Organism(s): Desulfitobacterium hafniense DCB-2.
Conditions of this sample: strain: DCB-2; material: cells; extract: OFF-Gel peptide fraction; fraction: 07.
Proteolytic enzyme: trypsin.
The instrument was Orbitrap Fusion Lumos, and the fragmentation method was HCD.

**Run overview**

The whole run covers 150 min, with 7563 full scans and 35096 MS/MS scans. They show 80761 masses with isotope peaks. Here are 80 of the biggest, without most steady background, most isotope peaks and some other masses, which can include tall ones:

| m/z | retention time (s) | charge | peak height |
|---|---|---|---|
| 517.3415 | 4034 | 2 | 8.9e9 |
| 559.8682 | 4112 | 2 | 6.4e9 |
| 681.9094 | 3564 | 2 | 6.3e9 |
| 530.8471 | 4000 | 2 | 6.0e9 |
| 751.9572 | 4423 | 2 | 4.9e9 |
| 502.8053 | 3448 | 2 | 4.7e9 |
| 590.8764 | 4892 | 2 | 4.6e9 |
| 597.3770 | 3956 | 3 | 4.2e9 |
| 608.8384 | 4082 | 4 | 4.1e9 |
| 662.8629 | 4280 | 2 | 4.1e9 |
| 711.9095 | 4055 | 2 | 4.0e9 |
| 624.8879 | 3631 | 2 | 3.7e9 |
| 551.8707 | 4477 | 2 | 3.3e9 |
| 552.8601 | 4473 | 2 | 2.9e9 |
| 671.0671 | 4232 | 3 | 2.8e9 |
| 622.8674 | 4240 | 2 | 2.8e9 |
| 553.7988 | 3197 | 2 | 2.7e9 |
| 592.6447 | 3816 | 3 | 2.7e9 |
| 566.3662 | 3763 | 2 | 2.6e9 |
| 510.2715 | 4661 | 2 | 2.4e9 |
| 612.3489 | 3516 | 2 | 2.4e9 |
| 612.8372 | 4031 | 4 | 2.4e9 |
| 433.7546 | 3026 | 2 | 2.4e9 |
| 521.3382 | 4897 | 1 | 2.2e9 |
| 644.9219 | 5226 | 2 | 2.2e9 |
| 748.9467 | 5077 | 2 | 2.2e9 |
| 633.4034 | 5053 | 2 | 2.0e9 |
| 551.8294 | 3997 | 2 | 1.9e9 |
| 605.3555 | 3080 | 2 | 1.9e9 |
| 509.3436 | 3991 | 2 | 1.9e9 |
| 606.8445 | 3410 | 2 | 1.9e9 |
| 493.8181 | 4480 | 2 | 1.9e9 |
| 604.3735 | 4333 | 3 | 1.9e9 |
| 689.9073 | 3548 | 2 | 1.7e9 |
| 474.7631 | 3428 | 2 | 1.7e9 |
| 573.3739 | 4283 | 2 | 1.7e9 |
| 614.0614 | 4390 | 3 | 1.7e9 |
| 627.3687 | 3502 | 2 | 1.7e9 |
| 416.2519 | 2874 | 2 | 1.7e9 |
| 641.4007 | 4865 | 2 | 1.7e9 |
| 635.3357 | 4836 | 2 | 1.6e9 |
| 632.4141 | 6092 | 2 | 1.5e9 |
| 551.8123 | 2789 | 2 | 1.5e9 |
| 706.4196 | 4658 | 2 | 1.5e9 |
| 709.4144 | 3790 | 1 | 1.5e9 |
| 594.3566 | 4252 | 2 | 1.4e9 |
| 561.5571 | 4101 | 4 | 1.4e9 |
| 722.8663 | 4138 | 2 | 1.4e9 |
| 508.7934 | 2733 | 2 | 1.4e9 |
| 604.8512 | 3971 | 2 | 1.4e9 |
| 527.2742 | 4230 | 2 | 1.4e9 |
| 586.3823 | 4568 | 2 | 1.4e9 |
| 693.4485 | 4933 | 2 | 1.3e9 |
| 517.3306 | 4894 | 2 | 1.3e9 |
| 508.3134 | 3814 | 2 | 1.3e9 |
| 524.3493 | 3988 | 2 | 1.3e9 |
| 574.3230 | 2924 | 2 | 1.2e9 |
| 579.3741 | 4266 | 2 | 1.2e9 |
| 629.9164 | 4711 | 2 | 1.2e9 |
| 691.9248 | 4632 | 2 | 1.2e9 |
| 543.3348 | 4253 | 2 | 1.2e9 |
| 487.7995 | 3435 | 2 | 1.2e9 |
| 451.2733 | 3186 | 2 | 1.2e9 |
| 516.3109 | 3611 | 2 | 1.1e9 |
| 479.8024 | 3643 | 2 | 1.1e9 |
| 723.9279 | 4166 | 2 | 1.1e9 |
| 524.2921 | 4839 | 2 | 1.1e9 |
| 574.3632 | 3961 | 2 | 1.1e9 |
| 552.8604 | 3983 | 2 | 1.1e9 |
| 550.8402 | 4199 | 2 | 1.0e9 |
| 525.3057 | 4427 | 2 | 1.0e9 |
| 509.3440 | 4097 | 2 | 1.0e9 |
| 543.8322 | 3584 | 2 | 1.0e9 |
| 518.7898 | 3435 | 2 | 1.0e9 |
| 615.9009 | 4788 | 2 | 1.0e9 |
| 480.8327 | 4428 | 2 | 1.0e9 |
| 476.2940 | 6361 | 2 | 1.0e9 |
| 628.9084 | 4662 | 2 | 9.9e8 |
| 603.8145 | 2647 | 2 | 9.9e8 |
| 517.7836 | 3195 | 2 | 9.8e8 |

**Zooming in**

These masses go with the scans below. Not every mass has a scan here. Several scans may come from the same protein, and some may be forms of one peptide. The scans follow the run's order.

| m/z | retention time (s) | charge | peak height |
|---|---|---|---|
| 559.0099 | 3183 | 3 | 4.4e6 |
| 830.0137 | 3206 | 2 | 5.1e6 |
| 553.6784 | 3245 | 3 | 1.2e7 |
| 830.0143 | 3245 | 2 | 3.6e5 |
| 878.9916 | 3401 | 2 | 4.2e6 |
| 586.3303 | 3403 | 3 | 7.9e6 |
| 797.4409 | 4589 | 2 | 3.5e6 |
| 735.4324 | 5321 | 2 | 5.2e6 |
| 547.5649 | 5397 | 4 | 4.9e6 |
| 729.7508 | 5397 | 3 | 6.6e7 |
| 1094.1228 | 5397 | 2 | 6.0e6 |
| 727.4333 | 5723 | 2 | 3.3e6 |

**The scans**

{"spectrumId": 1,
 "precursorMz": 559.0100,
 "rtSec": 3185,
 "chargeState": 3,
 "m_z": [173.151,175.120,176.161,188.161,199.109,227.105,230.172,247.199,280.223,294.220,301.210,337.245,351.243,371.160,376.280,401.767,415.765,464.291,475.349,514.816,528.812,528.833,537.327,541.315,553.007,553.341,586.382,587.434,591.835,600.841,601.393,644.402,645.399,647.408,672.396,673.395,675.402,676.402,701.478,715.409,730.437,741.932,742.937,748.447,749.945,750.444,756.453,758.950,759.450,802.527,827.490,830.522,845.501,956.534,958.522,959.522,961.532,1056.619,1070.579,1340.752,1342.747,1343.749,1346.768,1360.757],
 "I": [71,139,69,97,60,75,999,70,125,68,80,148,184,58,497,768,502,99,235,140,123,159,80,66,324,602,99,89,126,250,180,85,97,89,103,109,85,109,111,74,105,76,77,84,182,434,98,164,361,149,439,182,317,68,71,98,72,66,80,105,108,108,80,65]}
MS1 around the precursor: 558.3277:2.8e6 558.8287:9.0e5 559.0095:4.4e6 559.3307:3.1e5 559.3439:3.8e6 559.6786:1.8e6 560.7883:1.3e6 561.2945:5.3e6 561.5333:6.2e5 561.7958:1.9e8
Identified fragments: -
Putative peptide: none found

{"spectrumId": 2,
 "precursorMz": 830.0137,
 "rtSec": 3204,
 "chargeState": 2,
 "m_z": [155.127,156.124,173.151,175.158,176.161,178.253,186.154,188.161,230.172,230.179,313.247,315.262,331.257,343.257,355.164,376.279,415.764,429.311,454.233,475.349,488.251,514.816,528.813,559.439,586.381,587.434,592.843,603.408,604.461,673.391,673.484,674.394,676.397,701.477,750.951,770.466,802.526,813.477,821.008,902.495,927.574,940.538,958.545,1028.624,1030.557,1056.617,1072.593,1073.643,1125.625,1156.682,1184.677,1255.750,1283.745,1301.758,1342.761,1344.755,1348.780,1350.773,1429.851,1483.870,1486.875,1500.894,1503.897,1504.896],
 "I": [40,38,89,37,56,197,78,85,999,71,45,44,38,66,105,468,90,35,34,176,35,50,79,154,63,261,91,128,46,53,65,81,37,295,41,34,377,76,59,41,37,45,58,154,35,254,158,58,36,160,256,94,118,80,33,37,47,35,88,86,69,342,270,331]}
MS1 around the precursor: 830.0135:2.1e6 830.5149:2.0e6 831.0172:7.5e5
Identified fragments: 230.172 is intact tag | 355.164 is PEQ internal | 376.279 is y1 | 454.233 is PEQV internal | 475.349 is y2 | 528.813 is b5²⁺ | 559.439 is a1 | 586.381 is y3-NH3 | 587.434 is b1 | 592.843 is b6²⁺ | 603.408 is y3 | 673.484 is a2 | 701.477 is b2 | 802.526 is a3 | 821.008 is parent-H2O²⁺ | 927.574 is b4 | 940.538 is y6-H2O | 958.545 is y6 | 1028.624 is a5 | 1056.617 is b5 | 1072.593 is y7 | 1156.682 is a6 | 1184.677 is b6 | 1255.750 is a7 | 1283.745 is b7
Putative peptide: (+229.16)-K(+229.16)NEPEQVK(+229.16) (0.99)
From: GMP synthase [glutamine-hydrolyzing] (guaA, B8FNW7)

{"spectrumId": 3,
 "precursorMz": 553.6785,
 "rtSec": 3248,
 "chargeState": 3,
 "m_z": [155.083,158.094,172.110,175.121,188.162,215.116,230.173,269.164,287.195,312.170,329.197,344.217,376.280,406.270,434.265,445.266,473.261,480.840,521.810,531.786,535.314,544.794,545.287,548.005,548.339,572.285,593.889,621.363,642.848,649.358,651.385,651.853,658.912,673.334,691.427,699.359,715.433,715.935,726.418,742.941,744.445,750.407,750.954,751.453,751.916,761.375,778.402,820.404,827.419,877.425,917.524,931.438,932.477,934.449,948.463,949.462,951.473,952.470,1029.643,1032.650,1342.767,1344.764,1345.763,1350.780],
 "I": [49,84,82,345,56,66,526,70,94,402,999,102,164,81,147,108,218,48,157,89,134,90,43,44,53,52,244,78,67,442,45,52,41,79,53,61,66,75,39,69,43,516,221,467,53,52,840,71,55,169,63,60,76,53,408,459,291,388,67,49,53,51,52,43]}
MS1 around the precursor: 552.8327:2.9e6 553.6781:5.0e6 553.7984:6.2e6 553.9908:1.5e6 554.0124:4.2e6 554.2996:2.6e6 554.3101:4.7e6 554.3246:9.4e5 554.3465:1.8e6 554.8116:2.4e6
Identified fragments: 230.173 is intact tag | 344.217 is b1 | 376.280 is y1 | 445.266 is a2 | 473.261 is b2 | 480.840 is y4²⁺ | 548.005 is parent-NH3³⁺ | 548.339 is parent-NH3³⁺ M+1 | 593.889 is y6²⁺ | 699.359 is b4 | 827.419 is b5
Putative peptide: (+229.16)-NEPEQVK(+229.16)K(+229.16) (0.90)
From: GMP synthase [glutamine-hydrolyzing] (guaA, B8FNW7)
Likely interfering peptide: (+229.16)-GFTNEPGR (2+), giving 175.121 is y1 | 329.197 is y3 | 434.265 is b2 | 535.314 is b3 | 572.285 is y5 | 649.358 is b4 | 673.334 is y6 | 778.402 is b5 | 820.404 is y7 | 932.477 is b7

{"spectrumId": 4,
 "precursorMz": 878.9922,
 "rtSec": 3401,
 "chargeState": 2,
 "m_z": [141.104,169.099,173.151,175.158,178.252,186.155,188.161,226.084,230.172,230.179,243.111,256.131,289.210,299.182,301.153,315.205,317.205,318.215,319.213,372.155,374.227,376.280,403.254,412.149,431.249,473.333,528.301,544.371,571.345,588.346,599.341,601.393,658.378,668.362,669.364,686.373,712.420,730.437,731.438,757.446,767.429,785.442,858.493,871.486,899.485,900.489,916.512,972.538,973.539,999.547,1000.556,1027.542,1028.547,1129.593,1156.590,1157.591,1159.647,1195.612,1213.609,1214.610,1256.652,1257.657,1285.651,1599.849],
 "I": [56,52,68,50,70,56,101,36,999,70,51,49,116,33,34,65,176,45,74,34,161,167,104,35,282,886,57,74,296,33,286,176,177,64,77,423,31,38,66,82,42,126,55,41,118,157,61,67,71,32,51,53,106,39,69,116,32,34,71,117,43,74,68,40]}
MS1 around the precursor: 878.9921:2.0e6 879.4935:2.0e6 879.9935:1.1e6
Identified fragments: 141.104 is PA-CO internal | 169.099 is PA internal | 230.172 is intact tag | 243.111 is NQ internal | 256.131 is PAS internal | 289.210 is a1 | 301.153 is SVN internal | 317.205 is b1 | 372.155 is NQE internal | 374.227 is b2 | 376.280 is y1 | 403.254 is a3 | 431.249 is b3 | 473.333 is y2 | 528.301 is b4 | 544.371 is y3 | 571.345 is a5 | 599.341 is b5 | 601.393 is y4 | 658.378 is a6 | 668.362 is b6-H2O | 686.373 is b6 | 712.420 is y5-H2O | 730.437 is y5 | 757.446 is a7 | 767.429 is b7-H2O | 785.442 is b7 | 858.493 is y6 | 871.486 is a8 | 899.485 is b8 | 972.538 is y7 | 973.539 is y7 M+1 | 999.547 is a9 | 1027.542 is b9 | 1156.590 is b10 | 1195.612 is b11-H2O | 1213.609 is b11
Putative peptide: (+229.16)-SGGPASVNQEGAPK(+229.16) (0.99)
From: GMP synthase [glutamine-hydrolyzing] (guaA, B8FNW7)

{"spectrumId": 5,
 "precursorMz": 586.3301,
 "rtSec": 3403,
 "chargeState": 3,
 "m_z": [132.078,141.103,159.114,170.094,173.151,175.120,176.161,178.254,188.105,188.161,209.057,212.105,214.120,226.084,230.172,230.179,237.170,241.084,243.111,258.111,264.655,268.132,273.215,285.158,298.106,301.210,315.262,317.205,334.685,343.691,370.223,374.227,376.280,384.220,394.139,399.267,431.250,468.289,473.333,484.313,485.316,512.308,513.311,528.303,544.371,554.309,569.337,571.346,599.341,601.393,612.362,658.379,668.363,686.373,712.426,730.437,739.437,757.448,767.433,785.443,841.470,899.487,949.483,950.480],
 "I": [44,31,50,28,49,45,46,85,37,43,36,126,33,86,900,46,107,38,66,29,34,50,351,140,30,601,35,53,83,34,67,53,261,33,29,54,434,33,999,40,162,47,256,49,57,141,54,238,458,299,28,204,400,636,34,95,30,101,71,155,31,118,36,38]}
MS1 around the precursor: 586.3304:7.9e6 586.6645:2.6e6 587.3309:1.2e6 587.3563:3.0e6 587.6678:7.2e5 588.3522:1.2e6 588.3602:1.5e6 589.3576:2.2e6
Same neutral mass as scan 4, at another charge and at about the same time. The peaks in common include that scan's b6, b7, b8, y1, y2, y3, y4 and y5.
Identified fragments: 212.105 is GGP internal | 214.120 is VN internal | 230.172 is intact tag | 237.170 is y2²⁺ | 243.111 is NQ internal | 258.111 is QE internal | 317.205 is b1 | 374.227 is b2 | 376.280 is y1 | 431.250 is b3 | 473.333 is y2 | 528.303 is b4 | 544.371 is y3 | 571.346 is a5 | 599.341 is b5 | 601.393 is y4 | 658.379 is a6 | 668.363 is b6-H2O | 686.373 is b6 | 712.426 is y5-H2O | 730.437 is y5 | 757.448 is a7 | 767.433 is b7-H2O | 785.443 is b7 | 841.470 is y6-NH3 | 899.487 is b8
Putative peptide: (+229.16)-SGGPASVNQEGAPK(+229.16) (0.99)
From: GMP synthase [glutamine-hydrolyzing] (guaA, B8FNW7)

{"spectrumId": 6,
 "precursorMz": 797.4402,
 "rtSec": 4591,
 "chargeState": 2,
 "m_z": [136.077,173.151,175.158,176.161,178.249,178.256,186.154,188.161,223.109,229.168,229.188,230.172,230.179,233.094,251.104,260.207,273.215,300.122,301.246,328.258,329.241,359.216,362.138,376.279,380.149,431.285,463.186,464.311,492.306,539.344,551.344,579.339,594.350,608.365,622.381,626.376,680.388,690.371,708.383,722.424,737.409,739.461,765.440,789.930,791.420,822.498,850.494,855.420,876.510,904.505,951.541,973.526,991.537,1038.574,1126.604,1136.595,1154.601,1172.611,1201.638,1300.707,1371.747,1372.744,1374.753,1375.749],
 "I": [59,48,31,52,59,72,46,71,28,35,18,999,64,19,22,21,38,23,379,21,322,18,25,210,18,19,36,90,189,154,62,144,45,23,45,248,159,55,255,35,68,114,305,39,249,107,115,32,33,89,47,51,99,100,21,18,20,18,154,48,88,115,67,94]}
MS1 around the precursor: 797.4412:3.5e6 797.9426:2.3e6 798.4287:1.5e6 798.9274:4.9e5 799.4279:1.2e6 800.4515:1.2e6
Identified fragments: 136.077 is imm(Y) | 230.172 is intact tag | 301.246 is a1 | 329.241 is b1 | 362.138 is YSE-H2O internal | 376.279 is y1 | 380.149 is YSE internal | 464.311 is a2 | 492.306 is b2 | 539.344 is y2 | 551.344 is a3 | 579.339 is b3 | 608.365 is y3-H2O | 626.376 is y3 | 680.388 is a4 | 690.371 is b4-H2O | 708.383 is b4 | 739.461 is y4 | 765.440 is parent-CH4SO²⁺ | 791.420 is b5-CH4SO | 822.498 is y5-CH4SO | 855.420 is b5 | 904.505 is b6-CH4SO | 951.541 is y6-CH4SO | 991.537 is b7-CH4SO | 1038.574 is y7-CH4SO | 1154.601 is b8-CH4SO | 1201.638 is y8-CH4SO
Putative peptide: (+229.16)-VYSEM(+15.99)ISYK(+229.16) (0.99)
From: GMP synthase [glutamine-hydrolyzing] (guaA, B8FNW7)

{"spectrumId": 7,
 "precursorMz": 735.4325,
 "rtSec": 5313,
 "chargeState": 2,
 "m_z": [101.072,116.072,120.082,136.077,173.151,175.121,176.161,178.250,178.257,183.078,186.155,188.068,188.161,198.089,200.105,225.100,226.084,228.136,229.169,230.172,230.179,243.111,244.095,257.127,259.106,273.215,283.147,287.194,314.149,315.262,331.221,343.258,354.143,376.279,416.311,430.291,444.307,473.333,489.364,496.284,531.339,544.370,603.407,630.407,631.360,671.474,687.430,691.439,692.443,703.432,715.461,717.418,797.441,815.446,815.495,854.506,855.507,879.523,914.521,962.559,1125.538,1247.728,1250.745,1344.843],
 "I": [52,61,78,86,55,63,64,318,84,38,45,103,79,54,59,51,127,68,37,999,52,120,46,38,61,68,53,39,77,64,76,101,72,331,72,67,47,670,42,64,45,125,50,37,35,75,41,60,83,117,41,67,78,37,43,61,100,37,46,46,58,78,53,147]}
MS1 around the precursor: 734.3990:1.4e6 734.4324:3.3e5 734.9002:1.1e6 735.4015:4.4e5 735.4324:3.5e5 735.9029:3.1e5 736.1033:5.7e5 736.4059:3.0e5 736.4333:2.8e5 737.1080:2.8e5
Identified fragments: 120.082 is imm(F) | 230.172 is intact tag | 331.221 is b1 | 376.279 is y1 | 416.311 is a2 | 444.307 is b2 | 489.364 is y2 | 603.407 is y3 | 703.432 is parent-CH4SO²⁺ | 879.523 is y5 | 962.559 is y6-CH4SO
Putative peptide: (+229.16)-TIM(+15.99)FENLK(+229.16) (0.85)
From: succinate dehydrogenase (Dhaf_0745, B8FW23)

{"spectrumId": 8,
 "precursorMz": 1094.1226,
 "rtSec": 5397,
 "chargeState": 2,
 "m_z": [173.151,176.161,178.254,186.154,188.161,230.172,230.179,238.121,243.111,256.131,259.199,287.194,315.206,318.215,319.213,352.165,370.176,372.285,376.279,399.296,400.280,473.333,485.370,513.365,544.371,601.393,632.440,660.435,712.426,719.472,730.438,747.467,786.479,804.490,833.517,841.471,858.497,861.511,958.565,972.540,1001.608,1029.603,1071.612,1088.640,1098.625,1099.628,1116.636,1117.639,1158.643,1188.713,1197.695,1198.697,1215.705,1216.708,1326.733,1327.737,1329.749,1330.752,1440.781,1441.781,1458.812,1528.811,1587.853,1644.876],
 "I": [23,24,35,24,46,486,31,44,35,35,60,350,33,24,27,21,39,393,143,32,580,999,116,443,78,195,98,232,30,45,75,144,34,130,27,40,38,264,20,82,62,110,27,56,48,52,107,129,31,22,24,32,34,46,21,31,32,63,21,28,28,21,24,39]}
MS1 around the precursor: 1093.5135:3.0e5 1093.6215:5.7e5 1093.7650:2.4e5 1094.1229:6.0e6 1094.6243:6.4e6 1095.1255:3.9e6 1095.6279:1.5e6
Compared with scan 4, the neutral mass is about 430.26 Da heavier. Shared peaks include scan 4's y1, y2, y3, y4, y5, y6 and y7. Shifted by that mass: that scan's b1 to 747.467 (b5 here), b2 to 804.490 (b6 here), b3 to 861.511 (b7 here), b4 to 958.565 (b8 here), b5 to 1029.603 (b9 here).
Identified fragments: 230.172 is intact tag | 238.121 is PAS-H2O internal | 243.111 is NQ internal | 256.131 is PAS internal | 259.199 is a1 | 287.194 is b1 | 372.285 is a2 | 376.279 is y1 | 400.280 is b2 | 473.333 is y2 | 485.370 is a3 | 513.365 is b3 | 544.371 is y3 | 601.393 is y4 | 632.440 is a4 | 660.435 is b4 | 712.426 is y5-H2O | 719.472 is a5 | 730.438 is y5 | 747.467 is b5 | 786.479 is b6-H2O | 804.490 is b6 | 833.517 is a7 | 841.471 is y6-NH3 | 858.497 is y6 | 861.511 is b7 | 958.565 is b8 | 972.540 is y7 | 1001.608 is a9 | 1029.603 is b9 | 1071.612 is y8 | 1088.640 is a10 | 1098.625 is b10-H2O | 1099.628 is b10-H2O M+1 | 1116.636 is b10 | 1117.639 is b10 M+1 | 1158.643 is y9 | 1197.695 is b11-H2O | 1198.697 is b11-H2O M+1 | 1215.705 is b11 | 1216.708 is b11 M+1 | 1326.733 is y11 | 1327.737 is y11 M+1 | 1329.749 is b12 | 1440.781 is y13 | 1441.781 is y13 M+1
Putative peptide: (+229.16)-GIIFSGGPASVNQEGAPK(+229.16) (0.99)
From: GMP synthase [glutamine-hydrolyzing] (guaA, B8FNW7)

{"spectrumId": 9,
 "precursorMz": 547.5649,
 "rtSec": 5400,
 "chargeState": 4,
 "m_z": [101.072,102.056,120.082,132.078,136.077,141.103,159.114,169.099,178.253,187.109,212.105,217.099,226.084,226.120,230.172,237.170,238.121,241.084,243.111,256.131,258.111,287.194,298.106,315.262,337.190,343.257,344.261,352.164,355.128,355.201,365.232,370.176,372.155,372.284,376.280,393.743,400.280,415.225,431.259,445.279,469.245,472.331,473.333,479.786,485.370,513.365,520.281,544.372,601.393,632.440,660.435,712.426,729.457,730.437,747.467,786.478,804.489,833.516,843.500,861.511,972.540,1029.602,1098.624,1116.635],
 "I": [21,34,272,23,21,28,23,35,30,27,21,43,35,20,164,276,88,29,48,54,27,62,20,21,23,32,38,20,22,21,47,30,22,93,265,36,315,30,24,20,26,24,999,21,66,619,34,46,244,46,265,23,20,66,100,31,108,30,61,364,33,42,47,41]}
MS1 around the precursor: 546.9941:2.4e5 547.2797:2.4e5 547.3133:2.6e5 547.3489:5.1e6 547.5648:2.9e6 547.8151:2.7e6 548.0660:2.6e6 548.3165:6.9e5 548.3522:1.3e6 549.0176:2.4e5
Same neutral mass as scan 8, at another charge and at about the same time. The peaks in common include scan 8's b9, b10, y1, y2, y3, y4, y5 and y7.
Identified fragments: 101.072 is imm(Q) | 102.056 is imm(E) | 120.082 is imm(F) | 141.103 is PA-CO internal | 159.114 is SV-CO internal | 169.099 is PA internal | 187.109 is SV internal | 212.105 is GGP internal | 226.120 is GPA internal | 230.172 is intact tag | 237.170 is y2²⁺ | 238.121 is PAS-H2O internal | 243.111 is NQ internal | 256.131 is PAS internal | 258.111 is QE internal | 287.194 is b1 | 355.201 is PASV internal | 372.155 is NQE internal | 372.284 is a2 | 376.280 is y1 | 400.280 is b2 | 469.245 is PASVN internal | 473.333 is y2 | 485.370 is a3 | 513.365 is b3 | 544.372 is y3 | 601.393 is y4 | 632.440 is a4 | 660.435 is b4 | 712.426 is y5-H2O | 729.457 is b5-H2O | 730.437 is y5 | 747.467 is b5 | 786.478 is b6-H2O | 804.489 is b6 | 833.516 is a7 | 843.500 is b7-H2O | 861.511 is b7 | 972.540 is y7 | 1029.602 is b9 | 1098.624 is b10-H2O | 1116.635 is b10
Putative peptide: (+229.16)-GIIFSGGPASVNQEGAPK(+229.16) (0.99)
From: GMP synthase [glutamine-hydrolyzing] (guaA, B8FNW7)

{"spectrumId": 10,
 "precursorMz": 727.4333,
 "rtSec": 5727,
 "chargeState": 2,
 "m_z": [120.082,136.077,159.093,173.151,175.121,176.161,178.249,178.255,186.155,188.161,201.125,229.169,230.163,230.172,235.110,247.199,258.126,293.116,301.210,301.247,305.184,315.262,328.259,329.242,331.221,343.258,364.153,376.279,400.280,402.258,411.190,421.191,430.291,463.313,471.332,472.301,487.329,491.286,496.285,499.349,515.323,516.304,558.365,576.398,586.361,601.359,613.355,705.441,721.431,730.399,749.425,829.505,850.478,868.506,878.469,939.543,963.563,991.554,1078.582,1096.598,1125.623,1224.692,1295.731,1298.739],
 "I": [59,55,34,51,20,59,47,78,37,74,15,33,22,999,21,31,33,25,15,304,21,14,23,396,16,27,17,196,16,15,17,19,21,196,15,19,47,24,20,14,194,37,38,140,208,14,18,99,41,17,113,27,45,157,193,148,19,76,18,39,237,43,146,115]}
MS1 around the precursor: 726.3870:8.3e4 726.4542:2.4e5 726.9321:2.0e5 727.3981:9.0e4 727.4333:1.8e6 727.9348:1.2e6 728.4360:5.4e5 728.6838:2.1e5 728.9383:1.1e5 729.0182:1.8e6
Identified fragments: 136.077 is imm(Y) | 159.093 is imm(W) | 201.125 is LS internal | 230.172 is intact tag | 235.110 is AY internal | 258.126 is WA internal | 293.116 is YE internal | 301.247 is a1 | 329.242 is b1 | 364.153 is AYE internal | 376.279 is y1 | 421.191 is WAY internal | 463.313 is y2 | 487.329 is a2 | 515.323 is b2 | 558.365 is a3 | 576.398 is y3 | 586.361 is b3 | 705.441 is y4 | 721.431 is a4 | 749.425 is b4 | 850.478 is a5 | 868.506 is y5 | 878.469 is b5 | 939.543 is y6 | 963.563 is a6 | 991.554 is b6 | 1078.582 is b7 | 1125.623 is y7
Putative peptide: (+229.16)-VWAYELSK(+229.16) (0.99)
From: succinate dehydrogenase (Dhaf_0745, B8FW23)

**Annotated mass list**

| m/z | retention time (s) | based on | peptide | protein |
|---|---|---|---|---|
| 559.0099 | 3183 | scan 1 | unlabelled | - |
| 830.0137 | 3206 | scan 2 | (+229.16)-K(+229.16)NEPEQVK(+229.16) | guaA |
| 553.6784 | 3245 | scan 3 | (+229.16)-NEPEQVK(+229.16)K(+229.16) | guaA |
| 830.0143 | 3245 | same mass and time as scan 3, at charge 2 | (+229.16)-NEPEQVK(+229.16)K(+229.16) | guaA |
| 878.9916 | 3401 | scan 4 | (+229.16)-SGGPASVNQEGAPK(+229.16) | guaA |
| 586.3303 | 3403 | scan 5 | (+229.16)-SGGPASVNQEGAPK(+229.16) | guaA |
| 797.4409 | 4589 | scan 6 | (+229.16)-VYSEM(+15.99)ISYK(+229.16) | guaA |
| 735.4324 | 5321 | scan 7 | (+229.16)-TIM(+15.99)FENLK(+229.16) | succinate dehydrogenase (B8FW23) |
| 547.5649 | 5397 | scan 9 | (+229.16)-GIIFSGGPASVNQEGAPK(+229.16) | guaA |
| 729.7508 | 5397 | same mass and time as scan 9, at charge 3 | (+229.16)-GIIFSGGPASVNQEGAPK(+229.16) | guaA |
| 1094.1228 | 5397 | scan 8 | (+229.16)-GIIFSGGPASVNQEGAPK(+229.16) | guaA |
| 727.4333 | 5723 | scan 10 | (+229.16)-VWAYELSK(+229.16) | succinate dehydrogenase (B8FW23) |

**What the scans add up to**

- Scans 2, 3, 4, 5, 6, 8 and 9: 5 peptides of GMP synthase [glutamine-hydrolyzing] (guaA, B8FNW7). These scans cover residues 28-36, 49-66 and 255-263 of its 510 residues.
- Scans 7 and 10: 2 peptides of succinate dehydrogenase (Dhaf_0745, B8FW23). These scans cover residues 114-121 and 147-154 of its 250 residues.